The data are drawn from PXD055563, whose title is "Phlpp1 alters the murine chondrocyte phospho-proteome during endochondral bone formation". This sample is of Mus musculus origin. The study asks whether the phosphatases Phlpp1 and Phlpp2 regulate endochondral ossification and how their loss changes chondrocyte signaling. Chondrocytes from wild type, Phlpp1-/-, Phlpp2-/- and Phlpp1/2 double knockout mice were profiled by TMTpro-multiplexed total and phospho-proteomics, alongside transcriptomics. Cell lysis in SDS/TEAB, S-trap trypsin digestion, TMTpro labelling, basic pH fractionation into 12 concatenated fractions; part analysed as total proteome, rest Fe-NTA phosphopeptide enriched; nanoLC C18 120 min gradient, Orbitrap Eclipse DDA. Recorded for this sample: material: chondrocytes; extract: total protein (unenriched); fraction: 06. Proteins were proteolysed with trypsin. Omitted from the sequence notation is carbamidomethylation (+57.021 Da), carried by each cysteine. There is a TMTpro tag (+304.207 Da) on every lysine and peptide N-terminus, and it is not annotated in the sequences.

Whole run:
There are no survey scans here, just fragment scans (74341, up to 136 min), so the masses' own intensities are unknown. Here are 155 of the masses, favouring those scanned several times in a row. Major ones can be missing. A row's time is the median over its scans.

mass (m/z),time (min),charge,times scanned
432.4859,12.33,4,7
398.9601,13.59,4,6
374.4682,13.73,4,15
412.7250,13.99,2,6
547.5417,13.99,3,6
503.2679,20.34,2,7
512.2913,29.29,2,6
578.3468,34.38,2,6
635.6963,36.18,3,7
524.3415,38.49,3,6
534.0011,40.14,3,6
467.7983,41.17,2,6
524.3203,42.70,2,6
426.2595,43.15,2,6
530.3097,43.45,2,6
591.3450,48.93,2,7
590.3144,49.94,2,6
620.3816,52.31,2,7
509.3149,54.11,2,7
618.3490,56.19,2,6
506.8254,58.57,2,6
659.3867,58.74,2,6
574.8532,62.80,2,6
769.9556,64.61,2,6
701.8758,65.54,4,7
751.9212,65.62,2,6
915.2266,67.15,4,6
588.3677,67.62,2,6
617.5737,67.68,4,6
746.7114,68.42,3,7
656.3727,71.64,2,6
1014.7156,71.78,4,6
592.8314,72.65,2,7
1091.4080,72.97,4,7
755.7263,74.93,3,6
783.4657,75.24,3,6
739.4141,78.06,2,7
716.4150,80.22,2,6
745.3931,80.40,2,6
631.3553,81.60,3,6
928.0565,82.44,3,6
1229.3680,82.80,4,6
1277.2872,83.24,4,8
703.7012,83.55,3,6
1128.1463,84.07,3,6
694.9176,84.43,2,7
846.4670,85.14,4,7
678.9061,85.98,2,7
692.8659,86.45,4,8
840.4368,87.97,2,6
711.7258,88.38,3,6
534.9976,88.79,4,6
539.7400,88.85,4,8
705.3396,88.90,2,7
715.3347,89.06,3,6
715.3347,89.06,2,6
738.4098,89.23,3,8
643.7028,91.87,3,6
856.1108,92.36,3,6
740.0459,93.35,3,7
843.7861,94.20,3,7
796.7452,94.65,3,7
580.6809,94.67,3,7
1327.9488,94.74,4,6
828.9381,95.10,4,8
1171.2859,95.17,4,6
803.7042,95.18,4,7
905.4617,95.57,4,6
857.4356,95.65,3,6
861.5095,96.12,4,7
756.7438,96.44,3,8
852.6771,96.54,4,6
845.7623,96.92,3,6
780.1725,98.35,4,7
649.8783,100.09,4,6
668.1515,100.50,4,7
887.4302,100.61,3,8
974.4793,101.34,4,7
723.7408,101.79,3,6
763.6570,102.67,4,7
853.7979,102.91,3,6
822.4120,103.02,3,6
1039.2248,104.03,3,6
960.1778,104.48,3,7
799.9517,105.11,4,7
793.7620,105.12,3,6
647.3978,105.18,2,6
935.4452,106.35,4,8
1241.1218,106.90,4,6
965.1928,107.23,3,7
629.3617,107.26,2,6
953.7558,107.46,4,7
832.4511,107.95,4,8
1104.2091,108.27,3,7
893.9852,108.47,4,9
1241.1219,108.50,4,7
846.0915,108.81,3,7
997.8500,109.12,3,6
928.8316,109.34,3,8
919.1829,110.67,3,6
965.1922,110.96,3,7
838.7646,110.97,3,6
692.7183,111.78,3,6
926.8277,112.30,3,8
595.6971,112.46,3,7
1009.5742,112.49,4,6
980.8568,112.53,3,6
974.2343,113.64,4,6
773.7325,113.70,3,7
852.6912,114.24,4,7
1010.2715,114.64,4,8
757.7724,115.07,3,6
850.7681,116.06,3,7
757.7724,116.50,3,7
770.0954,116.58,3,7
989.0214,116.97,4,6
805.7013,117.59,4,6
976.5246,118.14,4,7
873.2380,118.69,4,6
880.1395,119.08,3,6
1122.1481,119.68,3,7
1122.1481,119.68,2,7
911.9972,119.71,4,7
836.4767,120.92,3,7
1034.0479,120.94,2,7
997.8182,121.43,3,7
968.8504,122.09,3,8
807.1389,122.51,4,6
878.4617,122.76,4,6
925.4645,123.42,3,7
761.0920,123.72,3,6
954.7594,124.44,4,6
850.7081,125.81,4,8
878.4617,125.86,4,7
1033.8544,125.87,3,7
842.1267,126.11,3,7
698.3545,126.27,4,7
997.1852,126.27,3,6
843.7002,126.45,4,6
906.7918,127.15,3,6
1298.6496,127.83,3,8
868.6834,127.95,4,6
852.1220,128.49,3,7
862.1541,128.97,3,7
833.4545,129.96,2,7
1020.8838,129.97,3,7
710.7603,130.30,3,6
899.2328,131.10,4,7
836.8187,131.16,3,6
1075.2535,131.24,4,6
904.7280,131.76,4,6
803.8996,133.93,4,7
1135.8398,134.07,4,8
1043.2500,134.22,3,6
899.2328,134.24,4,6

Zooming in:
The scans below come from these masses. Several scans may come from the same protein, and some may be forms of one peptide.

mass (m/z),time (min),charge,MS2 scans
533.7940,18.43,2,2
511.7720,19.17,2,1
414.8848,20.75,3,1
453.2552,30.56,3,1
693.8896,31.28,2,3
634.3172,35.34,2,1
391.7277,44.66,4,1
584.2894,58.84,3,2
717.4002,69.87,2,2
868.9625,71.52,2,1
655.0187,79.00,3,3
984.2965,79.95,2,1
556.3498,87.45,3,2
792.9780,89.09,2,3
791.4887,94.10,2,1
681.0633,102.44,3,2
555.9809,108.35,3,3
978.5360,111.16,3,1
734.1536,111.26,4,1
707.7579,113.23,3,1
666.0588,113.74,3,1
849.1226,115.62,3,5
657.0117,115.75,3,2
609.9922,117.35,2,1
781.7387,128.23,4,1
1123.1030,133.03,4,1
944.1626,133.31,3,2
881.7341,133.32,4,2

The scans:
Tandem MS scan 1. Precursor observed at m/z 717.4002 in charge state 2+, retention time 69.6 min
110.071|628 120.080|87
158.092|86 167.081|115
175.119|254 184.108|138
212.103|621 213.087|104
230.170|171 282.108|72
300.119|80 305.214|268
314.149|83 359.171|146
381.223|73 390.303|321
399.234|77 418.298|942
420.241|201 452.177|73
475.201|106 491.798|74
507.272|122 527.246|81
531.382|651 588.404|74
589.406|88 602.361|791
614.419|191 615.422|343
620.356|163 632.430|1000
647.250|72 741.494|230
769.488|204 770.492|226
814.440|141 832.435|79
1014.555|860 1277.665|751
Interpreted peaks:
* 158.092 = y1-NH3
* 175.119 = y1
* 282.108 = internal PDS-H2O
* 300.119 = internal PDS
* 305.214 = cleaved tag
* 399.234 = y3-NH3
* 420.241 = b1
* 507.272 = b2
* 527.246 = internal PDSVQ
* 602.361 = y5
* 620.356 = b3
* 814.440 = y7
* 832.435 = b5
* 1014.555 = y9
ID: N[Deamidated]SLPDSVQIR
Confidence: confident, 99%
Competing matches: none found

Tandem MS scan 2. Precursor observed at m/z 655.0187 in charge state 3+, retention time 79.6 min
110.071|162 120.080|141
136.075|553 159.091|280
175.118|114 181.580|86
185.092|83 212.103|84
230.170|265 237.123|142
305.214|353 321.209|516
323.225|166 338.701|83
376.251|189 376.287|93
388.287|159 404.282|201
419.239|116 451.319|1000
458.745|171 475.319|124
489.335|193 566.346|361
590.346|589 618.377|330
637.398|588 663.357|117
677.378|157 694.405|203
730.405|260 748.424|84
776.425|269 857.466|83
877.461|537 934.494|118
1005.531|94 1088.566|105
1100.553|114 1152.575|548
Interpreted peaks:
* 136.075 = imm. Y
* 159.091 = imm. W
* 305.214 = cleaved tag
* 338.701 = y3-H2O²⁺
* 376.287 = a1
* 404.282 = b1
* 451.319 = y1
* 475.319 = b2
* 566.346 = y2
* 590.346 = b3
* 677.378 = y3-NH3
* 694.405 = y3
* 776.425 = b4
* 857.466 = y4
* 934.494 = b6
* 1005.531 = b7
* 1088.566 = b8-H2O
ID: VADWTGATYQDK
Confidence: confident, 99%
Competing matches: none found

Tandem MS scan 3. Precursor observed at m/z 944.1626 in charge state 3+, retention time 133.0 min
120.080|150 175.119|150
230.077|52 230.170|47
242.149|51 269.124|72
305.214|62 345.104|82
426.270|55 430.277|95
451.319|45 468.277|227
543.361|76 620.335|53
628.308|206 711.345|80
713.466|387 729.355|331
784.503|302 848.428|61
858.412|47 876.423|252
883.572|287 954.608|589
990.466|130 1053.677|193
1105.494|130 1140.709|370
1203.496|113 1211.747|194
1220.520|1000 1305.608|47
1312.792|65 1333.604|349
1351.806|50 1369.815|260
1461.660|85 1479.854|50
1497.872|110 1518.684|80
Interpreted peaks:
* 120.080 = imm. F
* 175.119 = y1
* 230.077 = internal ND
* 242.149 = internal IQ
* 305.214 = cleaved tag
* 345.104 = internal NDD
* 430.277 = y4
* 468.277 = b1
* 543.361 = y5
* 628.308 = b2
* 711.345 = b3-H2O
* 713.466 = y7
* 729.355 = b3
* 784.503 = y8
* 848.428 = a4
* 858.412 = b4-H2O
* 876.423 = b4
* 883.572 = y9
* 954.608 = y10
* 990.466 = b5
* 1053.677 = y11
* 1105.494 = b6
* 1140.709 = y12
* 1203.496 = b7-NH3
* 1211.747 = y13
* 1220.520 = b7
* 1305.608 = a8
* 1312.792 = y14
* 1333.604 = b8
* 1351.806 = y15-H2O
* 1369.815 = y15
* 1461.660 = b9
* 1479.854 = y16-H2O
* 1497.872 = y16
* 1518.684 = b10
ID: YCTFNDDIQGTASVAVAGLLAALR
Confidence: confident, 99%
Competing matches: none found

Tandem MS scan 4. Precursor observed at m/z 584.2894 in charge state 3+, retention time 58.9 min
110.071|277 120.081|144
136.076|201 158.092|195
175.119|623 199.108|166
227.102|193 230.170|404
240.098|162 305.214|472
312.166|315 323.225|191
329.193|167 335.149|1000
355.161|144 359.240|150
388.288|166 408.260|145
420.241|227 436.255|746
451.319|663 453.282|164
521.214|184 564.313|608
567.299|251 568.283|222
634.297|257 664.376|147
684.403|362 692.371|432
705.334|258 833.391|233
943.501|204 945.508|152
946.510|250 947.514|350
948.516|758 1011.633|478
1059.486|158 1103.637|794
Interpreted peaks:
* 158.092 = y1-NH3
* 175.119 = y1
* 305.214 = cleaved tag
* 335.149 = y2
* 355.161 = internal QPE
* 408.260 = a1
* 436.255 = b1
* 521.214 = y4
* 564.313 = b2
* 634.297 = y5
* 664.376 = a3
* 692.371 = b3
* 705.334 = y6
* 833.391 = y7
* 1059.486 = y9
ID: MQQPEQALADCR
Confidence: confident, 99%
Competing matches: none found

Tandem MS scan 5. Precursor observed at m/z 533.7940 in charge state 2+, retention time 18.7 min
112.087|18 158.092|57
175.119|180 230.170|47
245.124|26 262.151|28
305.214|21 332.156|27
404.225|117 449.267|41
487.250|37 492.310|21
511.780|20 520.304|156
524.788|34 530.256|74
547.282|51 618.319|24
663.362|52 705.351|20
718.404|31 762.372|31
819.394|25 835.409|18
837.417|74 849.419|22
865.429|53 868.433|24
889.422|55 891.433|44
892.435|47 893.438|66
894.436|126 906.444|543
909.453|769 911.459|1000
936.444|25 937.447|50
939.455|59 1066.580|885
Interpreted peaks:
* 112.087 = imm. R-NH3
* 158.092 = y1-NH3
* 175.119 = y1
* 245.124 = y2-NH3
* 262.151 = y2
* 305.214 = cleaved tag
* 332.156 = y3-NH3
* 449.267 = b2
* 492.310 = a3
* 520.304 = b3
* 524.788 = p-H2O²⁺
* 530.256 = y5-NH3
* 547.282 = y5
* 618.319 = y6
* 705.351 = y7
* 718.404 = b5
* 1066.580 = p
ID: GSAPTSSR
Confidence: confident, 99%
Competing matches: none found

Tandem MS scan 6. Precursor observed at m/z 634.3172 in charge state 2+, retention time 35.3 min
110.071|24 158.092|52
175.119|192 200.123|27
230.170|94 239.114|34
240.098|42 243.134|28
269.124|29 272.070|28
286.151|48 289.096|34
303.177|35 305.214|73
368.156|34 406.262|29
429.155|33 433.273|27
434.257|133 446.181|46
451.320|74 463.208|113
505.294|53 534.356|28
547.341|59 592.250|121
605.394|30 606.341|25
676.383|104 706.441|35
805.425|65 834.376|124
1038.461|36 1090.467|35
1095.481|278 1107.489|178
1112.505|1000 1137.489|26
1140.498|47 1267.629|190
Interpreted peaks:
* 158.092 = y1-NH3
* 175.119 = y1
* 286.151 = y2-NH3
* 303.177 = y2
* 305.214 = cleaved tag
* 406.262 = a1
* 434.257 = b1
* 446.181 = y3-NH3
* 463.208 = y3
* 547.341 = b2
* 592.250 = y4
* 676.383 = b3
* 805.425 = b4
* 834.376 = y6
* 1267.629 = p
ID: ELEECQR
Confidence: confident, 99%
Competing matches: none found

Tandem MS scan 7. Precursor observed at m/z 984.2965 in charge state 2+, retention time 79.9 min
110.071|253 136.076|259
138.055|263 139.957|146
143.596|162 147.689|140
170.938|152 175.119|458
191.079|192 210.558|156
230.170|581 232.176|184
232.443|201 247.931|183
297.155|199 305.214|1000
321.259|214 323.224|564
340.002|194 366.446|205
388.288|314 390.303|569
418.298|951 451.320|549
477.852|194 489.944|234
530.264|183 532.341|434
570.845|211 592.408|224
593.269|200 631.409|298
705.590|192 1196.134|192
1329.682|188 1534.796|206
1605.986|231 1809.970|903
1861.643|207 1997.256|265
Interpreted peaks: -
ID: none found

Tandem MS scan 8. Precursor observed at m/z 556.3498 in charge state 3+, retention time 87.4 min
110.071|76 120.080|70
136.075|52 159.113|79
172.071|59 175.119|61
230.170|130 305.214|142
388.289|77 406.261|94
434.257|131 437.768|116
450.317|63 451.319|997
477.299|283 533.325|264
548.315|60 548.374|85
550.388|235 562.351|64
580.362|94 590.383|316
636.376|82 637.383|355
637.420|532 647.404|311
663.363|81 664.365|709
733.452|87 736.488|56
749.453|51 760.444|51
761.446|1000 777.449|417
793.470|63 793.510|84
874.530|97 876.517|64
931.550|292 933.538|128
Interpreted peaks:
* 172.071 = internal GN
* 305.214 = cleaved tag
* 406.261 = b1
* 451.319 = y1
* 477.299 = b2
* 550.388 = y2
* 590.383 = b3
* 637.420 = y3
* 647.404 = b4
* 733.452 = a5
* 736.488 = y4
* 761.446 = b5
* 793.510 = y5
* 874.530 = b6
* 931.550 = b7
ID: TALGNLGVSVK
Confidence: confident, 99%
Competing matches: none found
Another precursor seems to contribute: EVMIVGVGEK, charge 3, m/z 557.00; its peaks: b2 533.325, y2 580.362, y3 637.383, b3 664.365, b4 777.449, y5 793.470, b5 876.517, b6 933.538

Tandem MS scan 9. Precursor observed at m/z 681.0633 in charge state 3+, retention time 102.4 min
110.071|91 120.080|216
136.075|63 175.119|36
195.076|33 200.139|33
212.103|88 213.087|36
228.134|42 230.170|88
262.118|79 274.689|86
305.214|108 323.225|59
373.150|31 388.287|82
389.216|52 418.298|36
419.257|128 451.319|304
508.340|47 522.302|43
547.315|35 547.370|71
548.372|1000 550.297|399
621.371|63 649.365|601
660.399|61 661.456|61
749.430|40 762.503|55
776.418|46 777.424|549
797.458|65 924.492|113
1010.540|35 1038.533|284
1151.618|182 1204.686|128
Interpreted peaks:
* 120.080 = imm. F
* 200.139 = internal VQ-CO
* 228.134 = internal VQ
* 262.118 = internal FN
* 274.689 = y2²⁺
* 305.214 = cleaved tag
* 419.257 = b1
* 451.319 = y1
* 522.302 = a2
* 548.372 = y2
* 550.297 = b2
* 621.371 = a3
* 649.365 = b3
* 661.456 = y3
* 749.430 = a4
* 762.503 = y4
* 777.424 = b4
* 924.492 = b5
* 1010.540 = a6
* 1038.533 = b6
* 1151.618 = b7
ID: NMVQFNLQTLPK
Confidence: confident, 99%
Competing matches: none found

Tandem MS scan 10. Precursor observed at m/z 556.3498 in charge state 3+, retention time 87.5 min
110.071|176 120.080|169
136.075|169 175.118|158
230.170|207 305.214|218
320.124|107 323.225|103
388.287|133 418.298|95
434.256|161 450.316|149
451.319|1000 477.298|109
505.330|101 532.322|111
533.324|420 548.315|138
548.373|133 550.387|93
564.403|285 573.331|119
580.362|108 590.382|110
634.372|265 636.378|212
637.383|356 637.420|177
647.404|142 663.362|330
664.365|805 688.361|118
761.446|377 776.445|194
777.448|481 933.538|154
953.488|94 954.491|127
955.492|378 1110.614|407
The same precursor as scan 8 and at about the same time. Recurring here: scan 8's b2, b3, b4, b5, y1, y2 and y3.
Interpreted peaks:
* 305.214 = cleaved tag
* 451.319 = y1
* 477.298 = b2
* 550.387 = y2
* 590.382 = b3
* 637.420 = y3
* 647.404 = b4
* 761.446 = b5
ID: TALGNLGVSVK
Confidence: confident, 99%
Competing matches: none found
Another precursor seems to contribute: EVMIVGVGEK, charge 3, m/z 557.00; its peaks: b2 533.324, y2 580.362, y3 637.383, b3 664.365, b4 777.448, b6 933.538

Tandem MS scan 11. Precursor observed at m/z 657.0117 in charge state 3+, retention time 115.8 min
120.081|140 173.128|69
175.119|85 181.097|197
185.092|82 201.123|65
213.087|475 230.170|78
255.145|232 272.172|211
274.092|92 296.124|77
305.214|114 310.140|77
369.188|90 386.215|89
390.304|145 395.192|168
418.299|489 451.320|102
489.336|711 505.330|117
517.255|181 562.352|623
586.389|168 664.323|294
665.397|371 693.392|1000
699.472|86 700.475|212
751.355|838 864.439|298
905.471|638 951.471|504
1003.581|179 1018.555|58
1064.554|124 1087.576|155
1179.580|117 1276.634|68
Interpreted peaks:
* 120.081 = imm. F
* 173.128 = internal LS-CO
* 175.119 = y1
* 185.092 = internal PD-CO
* 201.123 = internal LS
* 213.087 = internal PD
* 255.145 = y2-NH3
* 272.172 = y2
* 305.214 = cleaved tag
* 369.188 = y3-NH3
* 386.215 = y3
* 390.304 = a1
* 418.299 = b1
* 505.330 = b2
* 517.255 = y4
* 562.352 = b3
* 664.323 = y5
* 665.397 = a4
* 693.392 = b4
* 751.355 = y6
* 864.439 = y7
* 905.471 = b6
* 951.471 = y8
* 1018.555 = b7
* 1064.554 = y9
* 1087.576 = b8-H2O
* 1179.580 = y10
* 1276.634 = y11
ID: LSGMPDLSLSFMNPR
Confidence: confident, 99%
Competing matches: none found

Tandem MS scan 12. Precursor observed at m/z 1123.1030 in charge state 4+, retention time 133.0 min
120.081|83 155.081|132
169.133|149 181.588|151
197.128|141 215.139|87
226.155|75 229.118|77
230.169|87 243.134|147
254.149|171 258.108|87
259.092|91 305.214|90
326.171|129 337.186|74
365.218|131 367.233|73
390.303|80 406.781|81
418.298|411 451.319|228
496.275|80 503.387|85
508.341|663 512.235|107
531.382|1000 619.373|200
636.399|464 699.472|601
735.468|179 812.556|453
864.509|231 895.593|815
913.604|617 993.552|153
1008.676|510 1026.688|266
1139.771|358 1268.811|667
Interpreted peaks:
* 120.081 = imm. F
* 155.081 = internal PG
* 169.133 = internal PV-CO
* 197.128 = internal PV
* 215.139 = internal IT
* 229.118 = internal VE
* 243.134 = internal LE
* 254.149 = internal PGV
* 258.108 = internal GEA
* 259.092 = internal EE
* 305.214 = cleaved tag
* 326.171 = internal EPV
* 367.233 = internal PGVI
* 390.303 = a1
* 418.298 = b1
* 451.319 = y1
* 496.275 = internal PGVIE
* 503.387 = a2
* 508.341 = y2
* 512.235 = internal PVEGE
* 531.382 = b2
* 619.373 = y3-NH3
* 636.399 = y3
* 699.472 = b4
* 735.468 = y4
* 812.556 = b5
* 864.509 = y5
* 895.593 = b6-H2O
* 913.604 = b6
* 993.552 = y6
* 1008.676 = b7-H2O
* 1026.688 = b7
* 1139.771 = b8
* 1268.811 = b9
ID: LLPAITLLEPVEGEAAEELSQCFSPGVIEVEEVQGK
Confidence: fairly confident, 90%
Competing matches: none found

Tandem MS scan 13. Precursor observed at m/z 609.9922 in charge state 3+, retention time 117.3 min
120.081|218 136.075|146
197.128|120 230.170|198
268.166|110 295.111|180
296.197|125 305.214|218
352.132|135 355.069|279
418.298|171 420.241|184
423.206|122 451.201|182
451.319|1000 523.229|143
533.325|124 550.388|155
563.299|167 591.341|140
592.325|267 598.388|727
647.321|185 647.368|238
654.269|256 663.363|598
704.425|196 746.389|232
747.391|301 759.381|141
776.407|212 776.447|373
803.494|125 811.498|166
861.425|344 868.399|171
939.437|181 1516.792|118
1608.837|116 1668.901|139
Interpreted peaks:
* 305.214 = cleaved tag
* 523.229 = y4
* 592.325 = b3
* 654.269 = y5
* 663.363 = b4
* 776.447 = b5
* 868.399 = y7
* 939.437 = y8
ID: ATDAILATLMSCTR
Confidence: confident, 99%
Competing matches: none found

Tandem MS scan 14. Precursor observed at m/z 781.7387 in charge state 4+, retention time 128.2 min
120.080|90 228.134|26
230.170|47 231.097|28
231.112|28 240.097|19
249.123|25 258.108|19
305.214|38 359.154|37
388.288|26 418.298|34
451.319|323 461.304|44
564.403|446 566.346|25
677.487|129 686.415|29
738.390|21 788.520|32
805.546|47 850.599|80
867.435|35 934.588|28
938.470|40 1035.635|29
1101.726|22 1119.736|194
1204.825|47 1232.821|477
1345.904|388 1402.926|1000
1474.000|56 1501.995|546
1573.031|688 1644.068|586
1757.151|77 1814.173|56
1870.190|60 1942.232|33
Interpreted peaks:
* 120.080 = imm. F
* 228.134 = internal GVA
* 231.097 = internal TE
* 231.112 = internal FT-H2O
* 240.097 = internal EQ-H2O
* 249.123 = internal FT
* 258.108 = internal EQ
* 305.214 = cleaved tag
* 359.154 = internal TEQ
* 418.298 = b1
* 451.319 = y1
* 564.403 = y2
* 677.487 = y3
* 788.520 = y4-NH3
* 805.546 = y4
* 850.599 = b2
* 934.588 = y5
* 1035.635 = y6
* 1101.726 = b5-H2O
* 1119.736 = b5
* 1204.825 = a6
* 1232.821 = b6
* 1345.904 = b7
* 1402.926 = b8
* 1474.000 = a9
* 1501.995 = b9
* 1573.031 = b10
* 1644.068 = b11
* 1757.151 = b12
* 1814.173 = b13
* 1942.232 = b15
ID: IKPTALIGVAAIGGAFTEQILK
Confidence: confident, 99%
Competing matches: none found

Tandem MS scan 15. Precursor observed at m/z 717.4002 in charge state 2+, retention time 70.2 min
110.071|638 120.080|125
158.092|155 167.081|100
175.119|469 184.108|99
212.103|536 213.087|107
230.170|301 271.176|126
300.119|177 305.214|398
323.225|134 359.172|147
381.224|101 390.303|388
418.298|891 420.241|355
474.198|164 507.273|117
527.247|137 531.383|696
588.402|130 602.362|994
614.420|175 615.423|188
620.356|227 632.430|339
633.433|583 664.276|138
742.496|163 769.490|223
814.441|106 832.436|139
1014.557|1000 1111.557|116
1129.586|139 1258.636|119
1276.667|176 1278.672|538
The same precursor as scan 1. Recurring here: scan 1's b1, b2, b3, b5, y1, y5, y7 and y9.
Interpreted peaks:
* 158.092 = y1-NH3
* 175.119 = y1
* 271.176 = y2-NH3
* 300.119 = internal PDS
* 305.214 = cleaved tag
* 420.241 = b1
* 507.273 = b2
* 527.247 = internal PDSVQ
* 602.362 = y5
* 620.356 = b3
* 814.441 = y7
* 832.436 = b5
* 1014.557 = y9
ID: N[Deamidated]SLPDSVQIR
Confidence: confident, 99%
Competing matches: none found

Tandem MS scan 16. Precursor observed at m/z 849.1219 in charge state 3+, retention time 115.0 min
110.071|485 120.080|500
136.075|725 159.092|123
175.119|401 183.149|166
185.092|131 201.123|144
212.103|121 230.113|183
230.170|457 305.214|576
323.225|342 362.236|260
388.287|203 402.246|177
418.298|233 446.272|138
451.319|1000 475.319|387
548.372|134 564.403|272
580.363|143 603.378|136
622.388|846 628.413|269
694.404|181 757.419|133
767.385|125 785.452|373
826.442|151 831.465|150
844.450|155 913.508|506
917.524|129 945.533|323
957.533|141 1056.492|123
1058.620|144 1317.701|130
Interpreted peaks:
* 120.080 = imm. F
* 136.075 = imm. Y
* 175.119 = y1
* 305.214 = cleaved tag
* 362.236 = b1
* 402.246 = y3
* 475.319 = b2
* 622.388 = b3
* 628.413 = y5
* 785.452 = b4
* 913.508 = b5
* 945.533 = y8
* 1058.620 = y9
* 1317.701 = y12
ID: GIFYQIDSGSDLTTDLIVQR
Confidence: confident, 99%
Competing matches: none found

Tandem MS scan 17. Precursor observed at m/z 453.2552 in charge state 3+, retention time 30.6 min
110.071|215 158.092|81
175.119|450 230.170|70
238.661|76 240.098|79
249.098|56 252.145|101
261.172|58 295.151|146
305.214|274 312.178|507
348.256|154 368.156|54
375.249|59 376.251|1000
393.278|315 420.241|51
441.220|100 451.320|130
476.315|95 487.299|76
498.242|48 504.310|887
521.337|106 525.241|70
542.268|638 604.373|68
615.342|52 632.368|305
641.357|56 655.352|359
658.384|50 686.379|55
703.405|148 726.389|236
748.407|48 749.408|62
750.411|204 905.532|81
Interpreted peaks:
* 110.071 = imm. H
* 158.092 = y1-NH3
* 175.119 = y1
* 295.151 = y2-NH3
* 305.214 = cleaved tag
* 312.178 = y2
* 348.256 = a1
* 368.156 = internal TEH
* 376.251 = b1
* 441.220 = y3
* 476.315 = a2
* 504.310 = b2
* 525.241 = y4-NH3
* 542.268 = y4
* 604.373 = a3
* 615.342 = b3-NH3
* 632.368 = b3
* 655.352 = y5
* 686.379 = b4-NH3
* 703.405 = b4
* 726.389 = y6
ID: AQQAITEHR
Confidence: confident, 99%
Competing matches: none found

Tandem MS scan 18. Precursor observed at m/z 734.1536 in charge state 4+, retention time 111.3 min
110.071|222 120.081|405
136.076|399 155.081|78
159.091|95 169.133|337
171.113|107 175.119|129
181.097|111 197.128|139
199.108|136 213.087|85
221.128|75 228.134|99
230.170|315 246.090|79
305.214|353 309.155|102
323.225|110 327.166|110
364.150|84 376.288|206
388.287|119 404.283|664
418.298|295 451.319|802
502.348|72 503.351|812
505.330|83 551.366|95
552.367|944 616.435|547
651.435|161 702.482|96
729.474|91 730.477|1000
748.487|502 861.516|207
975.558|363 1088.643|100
Interpreted peaks:
* 120.081 = imm. F
* 136.076 = imm. Y
* 169.133 = internal PV-CO
* 171.113 = internal TP-CO
* 181.097 = internal TP-H2O
* 197.128 = internal PV
* 199.108 = internal TP
* 213.087 = internal DP
* 228.134 = internal LN
* 246.090 = internal NM
* 305.214 = cleaved tag
* 309.155 = internal PTQ-H2O
* 327.166 = internal PTQ
* 364.150 = internal TFD
* 376.288 = a1
* 404.283 = b1
* 451.319 = y1
* 503.351 = b2
* 552.367 = y2
* 616.435 = b3
* 651.435 = y3
* 702.482 = a4
* 730.477 = b4
* 748.487 = y4
* 861.516 = b5
* 975.558 = b6
* 1088.643 = b7
ID: VVLNMNLTPTQGSYTFDPVTK
Confidence: confident, 99%
Competing matches: none found

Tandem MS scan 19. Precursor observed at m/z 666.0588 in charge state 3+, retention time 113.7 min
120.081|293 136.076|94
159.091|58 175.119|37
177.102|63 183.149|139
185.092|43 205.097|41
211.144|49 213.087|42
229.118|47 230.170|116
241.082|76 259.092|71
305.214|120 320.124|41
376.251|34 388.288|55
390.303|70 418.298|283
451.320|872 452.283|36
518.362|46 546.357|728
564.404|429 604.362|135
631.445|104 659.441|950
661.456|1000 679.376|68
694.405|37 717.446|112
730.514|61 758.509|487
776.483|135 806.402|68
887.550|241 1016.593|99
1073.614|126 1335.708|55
Interpreted peaks:
* 120.081 = imm. F
* 177.102 = internal GF-CO
* 183.149 = internal PL-CO
* 185.092 = internal DP-CO
* 205.097 = internal GF
* 211.144 = internal PL
* 213.087 = internal DP
* 229.118 = internal VE
* 241.082 = internal EE-H2O
* 259.092 = internal EE
* 305.214 = cleaved tag
* 320.124 = internal GFD
* 390.303 = a1
* 418.298 = b1
* 451.320 = y1
* 518.362 = a2
* 546.357 = b2
* 564.404 = y2
* 631.445 = a3
* 659.441 = b3
* 661.456 = y3
* 730.514 = a4
* 758.509 = b4
* 776.483 = y4
* 887.550 = b5
* 1016.593 = b6
* 1073.614 = b7
* 1335.708 = b9
ID: LQLVEEGFDPLK
Confidence: confident, 99%
Competing matches: none found

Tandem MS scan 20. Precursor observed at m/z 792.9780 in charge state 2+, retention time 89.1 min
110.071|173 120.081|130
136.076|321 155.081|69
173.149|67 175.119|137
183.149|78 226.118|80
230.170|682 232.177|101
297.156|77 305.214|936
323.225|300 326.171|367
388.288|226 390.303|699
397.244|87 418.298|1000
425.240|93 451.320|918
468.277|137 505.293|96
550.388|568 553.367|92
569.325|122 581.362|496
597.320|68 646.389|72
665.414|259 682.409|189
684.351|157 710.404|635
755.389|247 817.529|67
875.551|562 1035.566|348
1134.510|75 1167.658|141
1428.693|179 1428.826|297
Interpreted peaks:
* 136.076 = imm. Y
* 305.214 = cleaved tag
* 326.171 = internal PLD
* 390.303 = a1
* 418.298 = b1
* 425.240 = internal PLDV
* 451.320 = y1
* 550.388 = y2
* 553.367 = a2
* 581.362 = b2
* 665.414 = y3
* 682.409 = a3
* 710.404 = b3
* 875.551 = y5
* 1035.566 = b6
* 1167.658 = y7
ID: IYEPLDVK
Confidence: confident, 99%
Competing matches: none found

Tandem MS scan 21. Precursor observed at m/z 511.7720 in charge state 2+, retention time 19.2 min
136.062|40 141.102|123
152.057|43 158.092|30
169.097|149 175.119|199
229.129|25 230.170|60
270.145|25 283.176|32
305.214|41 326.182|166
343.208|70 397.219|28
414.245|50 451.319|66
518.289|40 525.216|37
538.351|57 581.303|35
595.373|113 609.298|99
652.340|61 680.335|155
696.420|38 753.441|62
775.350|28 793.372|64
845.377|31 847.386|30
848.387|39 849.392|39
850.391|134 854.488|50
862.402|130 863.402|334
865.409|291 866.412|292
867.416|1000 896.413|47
Interpreted peaks:
* 158.092 = y1-NH3
* 175.119 = y1
* 229.129 = y2-NH3
* 305.214 = cleaved tag
* 326.182 = y3-NH3
* 343.208 = y3
* 397.219 = y4-NH3
* 414.245 = y4
* 581.303 = a3
* 609.298 = b3
* 652.340 = a4
* 680.335 = b4
ID: GSCAPAR
Confidence: confident, 98%
Competing matches: none found

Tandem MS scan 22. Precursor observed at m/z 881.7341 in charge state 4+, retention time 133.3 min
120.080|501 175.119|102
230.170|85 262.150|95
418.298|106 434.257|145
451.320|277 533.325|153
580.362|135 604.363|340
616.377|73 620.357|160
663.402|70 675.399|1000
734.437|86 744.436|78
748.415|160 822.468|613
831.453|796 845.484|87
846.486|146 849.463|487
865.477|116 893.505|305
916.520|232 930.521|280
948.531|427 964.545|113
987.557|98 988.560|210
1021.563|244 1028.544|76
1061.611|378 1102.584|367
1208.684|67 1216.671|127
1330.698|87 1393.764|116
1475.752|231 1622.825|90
Interpreted peaks:
* 120.080 = imm. F
* 418.298 = b1
* 451.320 = y1
* 580.362 = y2
* 620.357 = b3
* 748.415 = b4
* 831.453 = b5-H2O
* 849.463 = b5
* 865.477 = y5-CH4SO
* 893.505 = y14-NH3²⁺
* 930.521 = b6-H2O
* 948.531 = b6
* 964.545 = y6-CH4SO
* 1021.563 = y17-H2O²⁺
* 1028.544 = y6
* 1061.611 = b7
* 1208.684 = b8
* 1393.764 = b10
ID: LSDQTVLFQGAGEAALGIAHLVVM[Oxidation]AMEK
Confidence: tentative, 55%
Competing matches: LSDQTVLFQGAGEAALGIAHLVVMAM[Oxidation]EK - doubtful, 35%
The site of the modification is ambiguous.
Another precursor seems to contribute: EVAAFAQFGSDLDAATQQLLSR, charge 3, m/z 881.46; its peaks: y1 175.119, y2 262.150, b2 533.325, b3 604.363, y5 616.377, b4 675.399, y6 744.436, b5 822.468, y7 845.484, y8 916.520, y9 987.557, y10 1102.584, y12 1330.698

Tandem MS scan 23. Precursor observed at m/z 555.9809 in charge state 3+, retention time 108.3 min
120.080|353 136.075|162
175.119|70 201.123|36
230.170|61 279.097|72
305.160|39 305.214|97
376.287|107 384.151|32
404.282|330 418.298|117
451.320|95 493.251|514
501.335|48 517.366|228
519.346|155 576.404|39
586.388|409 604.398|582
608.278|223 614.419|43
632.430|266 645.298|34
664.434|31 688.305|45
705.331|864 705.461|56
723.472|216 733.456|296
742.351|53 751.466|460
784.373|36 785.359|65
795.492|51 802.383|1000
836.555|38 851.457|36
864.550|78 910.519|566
Interpreted peaks:
* 120.080 = imm. F
* 175.119 = y1
* 201.123 = internal LS
* 305.160 = y2-NH3
* 305.214 = cleaved tag
* 376.287 = a1
* 384.151 = internal PDGN
* 404.282 = b1
* 493.251 = y4
* 517.366 = b2
* 576.404 = a3
* 586.388 = b3-H2O
* 604.398 = b3
* 608.278 = y5
* 688.305 = y6-NH3
* 705.331 = y6
* 723.472 = a4
* 733.456 = b4-H2O
* 751.466 = b4
* 784.373 = y7-H2O
* 785.359 = y7-NH3
* 802.383 = y7
* 836.555 = a5
* 864.550 = b5
ID: VLSFIPPDGNFR
Confidence: confident, 99%
Competing matches: none found

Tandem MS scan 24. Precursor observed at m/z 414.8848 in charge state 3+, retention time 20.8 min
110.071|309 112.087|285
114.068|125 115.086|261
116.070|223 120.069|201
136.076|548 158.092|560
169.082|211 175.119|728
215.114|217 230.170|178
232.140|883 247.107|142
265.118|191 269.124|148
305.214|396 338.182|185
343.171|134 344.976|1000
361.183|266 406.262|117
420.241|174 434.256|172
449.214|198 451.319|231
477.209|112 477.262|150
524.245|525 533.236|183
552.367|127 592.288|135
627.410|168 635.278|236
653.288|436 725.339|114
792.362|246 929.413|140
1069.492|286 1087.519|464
Interpreted peaks:
* 112.087 = imm. R-NH3
* 136.076 = imm. Y
* 158.092 = y1-NH3
* 175.119 = y1
* 215.114 = y2-NH3
* 232.140 = y2
* 305.214 = cleaved tag
* 343.171 = y3-H2O
* 361.183 = y3
* 406.262 = a1
* 434.256 = b1
* 449.214 = internal REY
* 524.245 = y4
* 635.278 = y5-H2O
* 653.288 = y5
* 792.362 = y6-NH3
ID: EREYEGR
Confidence: confident, 99%
Competing matches: none found

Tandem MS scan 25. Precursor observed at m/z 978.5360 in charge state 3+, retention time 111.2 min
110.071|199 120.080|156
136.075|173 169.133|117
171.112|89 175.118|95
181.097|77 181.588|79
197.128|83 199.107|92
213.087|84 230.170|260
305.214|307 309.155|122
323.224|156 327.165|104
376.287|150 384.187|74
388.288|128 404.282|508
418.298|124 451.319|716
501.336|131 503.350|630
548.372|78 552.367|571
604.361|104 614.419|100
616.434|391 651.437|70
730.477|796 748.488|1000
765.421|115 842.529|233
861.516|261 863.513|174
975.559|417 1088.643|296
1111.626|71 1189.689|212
Same neutral mass as scan 18, at another charge and at about the same time. Recurring here: that scan's b4, b5, b6, b7, y1, y2, y3 and y4.
Interpreted peaks:
* 120.080 = imm. F
* 136.075 = imm. Y
* 169.133 = internal PV-CO
* 171.112 = internal TP-CO
* 181.097 = internal TP-H2O
* 197.128 = internal PV
* 199.107 = internal TP
* 213.087 = internal DP
* 305.214 = cleaved tag
* 309.155 = internal PTQ-H2O
* 327.165 = internal PTQ
* 376.287 = a1
* 384.187 = internal PTQG
* 404.282 = b1
* 451.319 = y1
* 503.350 = b2
* 552.367 = y2
* 616.434 = b3
* 651.437 = y3
* 730.477 = b4
* 748.488 = y4
* 861.516 = b5
* 863.513 = y5
* 975.559 = b6
* 1088.643 = b7
* 1111.626 = y7
* 1189.689 = b8
ID: VVLNMNLTPTQGSYTFDPVTK
Confidence: confident, 99%
Competing matches: none found

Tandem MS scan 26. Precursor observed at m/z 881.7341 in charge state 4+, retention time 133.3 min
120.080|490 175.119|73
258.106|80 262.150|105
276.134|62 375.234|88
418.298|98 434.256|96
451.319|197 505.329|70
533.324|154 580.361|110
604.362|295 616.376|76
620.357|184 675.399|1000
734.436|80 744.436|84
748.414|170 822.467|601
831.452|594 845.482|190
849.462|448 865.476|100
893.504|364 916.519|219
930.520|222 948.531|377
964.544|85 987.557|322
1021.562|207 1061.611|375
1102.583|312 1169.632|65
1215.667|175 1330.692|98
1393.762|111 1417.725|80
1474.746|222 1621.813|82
Interpreted peaks:
* 120.080 = imm. F
* 258.106 = internal AGE
* 276.134 = internal FQ
* 418.298 = b1
* 451.319 = y1
* 505.329 = b2
* 580.361 = y2
* 620.357 = b3
* 748.414 = b4
* 831.452 = b5-H2O
* 849.462 = b5
* 865.476 = y5-CH4SO
* 893.504 = y14-NH3²⁺
* 930.520 = b6-H2O
* 948.531 = b6
* 964.544 = y6-CH4SO
* 1021.562 = y17-H2O²⁺
* 1061.611 = b7
* 1393.762 = b10
ID: LSDQTVLFQGAGEAALGIAHLVVM[Oxidation]AMEK
Confidence: tentative, 60%
Competing matches: LSDQTVLFQGAGEAALGIAHLVVMAM[Oxidation]EK - doubtful, 30%
The site of the modification is ambiguous.
Another precursor seems to contribute: EVAAFAQFGSDLDAATQQLLSR, charge 3, m/z 881.46; its peaks: y1 175.119, y2 262.150, y3 375.234, b2 533.324, b3 604.362, y5 616.376, b4 675.399, y6 744.436, b5 822.467, y7 845.482, y8 916.519, y9 987.557, y10 1102.583, y11 1215.667, y12 1330.692, y13 1417.725, y14 1474.746, y15 1621.813

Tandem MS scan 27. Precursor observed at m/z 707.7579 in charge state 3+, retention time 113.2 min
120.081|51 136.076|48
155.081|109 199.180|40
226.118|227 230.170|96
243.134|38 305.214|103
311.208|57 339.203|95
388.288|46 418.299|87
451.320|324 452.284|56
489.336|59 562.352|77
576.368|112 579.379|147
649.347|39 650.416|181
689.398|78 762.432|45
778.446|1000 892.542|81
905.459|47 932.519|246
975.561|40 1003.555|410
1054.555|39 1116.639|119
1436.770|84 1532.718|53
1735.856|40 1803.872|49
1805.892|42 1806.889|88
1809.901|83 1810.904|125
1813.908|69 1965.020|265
Interpreted peaks:
* 155.081 = internal PG
* 226.118 = internal APG
* 243.134 = internal LE
* 305.214 = cleaved tag
* 339.203 = internal PGAL
* 418.299 = b1
* 451.320 = y1
* 452.284 = internal PGALL
* 489.336 = b2
* 562.352 = y2-NH3
* 576.368 = b3
* 579.379 = y2
* 650.416 = y3
* 689.398 = b4-H2O
* 762.432 = y4-NH3
* 778.446 = b5
* 892.542 = y5
* 932.519 = b7
* 975.561 = a8
* 1003.555 = b8
* 1116.639 = b9
ID: IASMAPGALLLEAQK
Confidence: confident, 99%
Competing matches: none found

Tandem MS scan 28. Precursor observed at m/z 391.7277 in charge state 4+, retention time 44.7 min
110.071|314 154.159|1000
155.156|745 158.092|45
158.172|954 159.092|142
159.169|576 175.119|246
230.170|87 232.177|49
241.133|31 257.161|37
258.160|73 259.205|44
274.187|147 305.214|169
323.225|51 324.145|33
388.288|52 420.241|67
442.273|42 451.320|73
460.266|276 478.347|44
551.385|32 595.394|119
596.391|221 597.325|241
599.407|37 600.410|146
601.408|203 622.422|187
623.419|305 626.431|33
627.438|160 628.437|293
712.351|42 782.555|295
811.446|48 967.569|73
Interpreted peaks:
* 110.071 = imm. H
* 158.092 = y1-NH3
* 159.092 = imm. W
* 175.119 = y1
* 257.161 = y2-NH3
* 274.187 = y2
* 305.214 = cleaved tag
* 420.241 = b1
* 460.266 = y3
* 597.325 = y4
* 712.351 = y5
* 967.569 = b3
ID: DKDHWVR
Confidence: confident, 99%
Competing matches: none found

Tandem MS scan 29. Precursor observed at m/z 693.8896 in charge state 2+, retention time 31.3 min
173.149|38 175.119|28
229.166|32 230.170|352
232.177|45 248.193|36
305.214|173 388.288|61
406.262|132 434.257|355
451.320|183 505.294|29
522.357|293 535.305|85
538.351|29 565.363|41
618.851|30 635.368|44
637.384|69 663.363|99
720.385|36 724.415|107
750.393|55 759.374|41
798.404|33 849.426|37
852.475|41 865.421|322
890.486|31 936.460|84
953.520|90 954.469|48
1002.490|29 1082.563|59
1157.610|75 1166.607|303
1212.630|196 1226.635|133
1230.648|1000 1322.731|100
Interpreted peaks:
* 305.214 = cleaved tag
* 406.262 = a1
* 434.257 = b1
* 451.320 = y1
* 522.357 = y2
* 535.305 = b2
* 635.368 = a3
* 637.384 = y3
* 663.363 = b3
* 724.415 = y4
* 750.393 = b4
* 852.475 = y5
* 865.421 = b5
* 936.460 = b6
* 953.520 = y6
ID: ETQSDAK
Confidence: confident, 98%
Competing matches: none found

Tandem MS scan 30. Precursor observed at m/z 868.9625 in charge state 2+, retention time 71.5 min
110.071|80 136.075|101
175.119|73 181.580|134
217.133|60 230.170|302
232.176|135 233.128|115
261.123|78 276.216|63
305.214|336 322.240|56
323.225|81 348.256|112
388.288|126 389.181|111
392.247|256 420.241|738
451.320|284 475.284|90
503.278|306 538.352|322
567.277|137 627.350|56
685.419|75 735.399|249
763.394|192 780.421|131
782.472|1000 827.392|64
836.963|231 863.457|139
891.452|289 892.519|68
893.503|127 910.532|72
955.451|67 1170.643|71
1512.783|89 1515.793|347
Interpreted peaks:
* 136.075 = imm. Y
* 233.128 = internal PY-CO
* 261.123 = internal PY
* 305.214 = cleaved tag
* 389.181 = internal PYQ
* 392.247 = a1
* 420.241 = b1
* 451.320 = y1
* 503.278 = b2-CH4SO
* 538.352 = y2
* 567.277 = b2
* 685.419 = y3
* 763.394 = b4-CH4SO
* 782.472 = y4
* 827.392 = b4
* 836.963 = p-CH4SO²⁺
* 891.452 = b5-CH4SO
* 892.519 = y5-H2O
* 893.503 = y5-NH3
* 910.532 = y5
* 955.451 = b5
* 1170.643 = y7
ID: DM[Oxidation]PYQPFSK
Confidence: confident, 99%
Competing matches: none found

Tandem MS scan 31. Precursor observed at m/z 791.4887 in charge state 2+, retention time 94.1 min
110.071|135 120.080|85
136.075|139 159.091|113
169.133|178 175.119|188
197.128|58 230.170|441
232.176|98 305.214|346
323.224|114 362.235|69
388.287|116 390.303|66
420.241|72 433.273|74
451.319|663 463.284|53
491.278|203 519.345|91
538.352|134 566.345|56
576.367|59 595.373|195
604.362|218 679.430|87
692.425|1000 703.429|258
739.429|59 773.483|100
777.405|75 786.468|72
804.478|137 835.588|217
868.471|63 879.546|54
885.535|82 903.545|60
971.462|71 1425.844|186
Interpreted peaks:
* 305.214 = cleaved tag
* 362.235 = b1
* 451.319 = y1
* 463.284 = a2
* 491.278 = b2
* 566.345 = y2
* 576.367 = a3
* 604.362 = b3
* 679.430 = y3
* 703.429 = b4
* 786.468 = b5-H2O
* 804.478 = b5
* 879.546 = y5
* 885.535 = b6-H2O
* 903.545 = b6
ID: GELVTVLDK
Confidence: confident, 99%
Competing matches: none found

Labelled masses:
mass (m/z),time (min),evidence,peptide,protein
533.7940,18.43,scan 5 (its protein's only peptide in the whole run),GSAPTSSR,Phf3 (rests on one peptide)
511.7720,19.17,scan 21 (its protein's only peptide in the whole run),GSCAPAR,Hnrnpl (rests on one peptide)
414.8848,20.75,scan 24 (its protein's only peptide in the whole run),EREYEGR,Kctd4 (rests on one peptide)
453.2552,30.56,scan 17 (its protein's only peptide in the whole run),AQQAITEHR,Mrps26 (rests on one peptide)
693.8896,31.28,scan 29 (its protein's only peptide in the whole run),ETQSDAK,Chm (rests on one peptide)
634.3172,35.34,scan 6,ELEECQR,Stub1
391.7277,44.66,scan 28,DKDHWVR,Smyd5
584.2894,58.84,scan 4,MQQPEQALADCR,Stub1
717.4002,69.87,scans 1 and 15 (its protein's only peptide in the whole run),N[Deamidated]SLPDSVQIR,Eif6 (rests on one peptide)
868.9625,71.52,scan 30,DM[Oxidation]PYQPFSK,Eif3d
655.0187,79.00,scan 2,VADWTGATYQDK,Eif3d
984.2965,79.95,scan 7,unlabelled,-
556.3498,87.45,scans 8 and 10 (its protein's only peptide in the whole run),TALGNLGVSVK,Polr1g (rests on one peptide)
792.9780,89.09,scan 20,IYEPLDVK,Pla2g4a
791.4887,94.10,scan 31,GELVTVLDK,Slc27a6
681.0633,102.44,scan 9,NMVQFNLQTLPK,Eif3d
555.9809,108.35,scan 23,VLSFIPPDGNFR,Ap3m1
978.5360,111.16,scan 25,VVLNMNLTPTQGSYTFDPVTK,Ap3m1
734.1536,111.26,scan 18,VVLNMNLTPTQGSYTFDPVTK,Ap3m1
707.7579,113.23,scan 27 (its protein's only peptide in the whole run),IASMAPGALLLEAQK,Vps16 (rests on one peptide)
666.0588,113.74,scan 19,LQLVEEGFDPLK,Slc27a6
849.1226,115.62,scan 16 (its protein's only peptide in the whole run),GIFYQIDSGSDLTTDLIVQR,Pcyt2 (rests on one peptide)
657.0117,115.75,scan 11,LSGMPDLSLSFMNPR,Ap3m1
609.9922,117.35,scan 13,ATDAILATLMSCTR,Eif3d
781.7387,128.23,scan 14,IKPTALIGVAAIGGAFTEQILK,Me1
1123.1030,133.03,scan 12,LLPAITLLEPVEGEAAEELSQCFSPGVIEVEEVQGK,Polr1c
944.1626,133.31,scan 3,YCTFNDDIQGTASVAVAGLLAALR,Me1
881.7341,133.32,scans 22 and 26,LSDQTVLFQGAGEAALGIAHLVVM[Oxidation]AMEK (site uncertain),Me1

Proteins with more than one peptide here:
- Scans 2, 9, 13 and 30: 4 peptides of Eukaryotic translation initiation factor 3 subunit D (Eif3d, O70194). These scans cover residues 27-35, 42-53, 113-124 and 247-260 of its 548 residues.
- Scans 3, 14, 22 and 26: 3 peptides of NADP-dependent malic enzyme (Me1, P06801). These scans cover residues 263-286, 292-319 and 371-392 of its 572 residues.
- Scans 4 and 6: 2 peptides of E3 ubiquitin-protein ligase CHIP (Stub1, Q9WUD1). These scans cover residues 74-85 and 177-183 of its 304 residues.
- Scans 11, 18, 23 and 25: 3 peptides of AP-3 complex subunit mu-1 (Ap3m1, Q9JKC8). These scans cover residues 212-226, 247-258 and 317-337 of its 418 residues.
- Scans 19 and 31: 2 peptides of Long-chain fatty acid transport protein 6 (Slc27a6, E9Q9W4). These scans cover residues 51-59 and 575-586 of its 619 residues.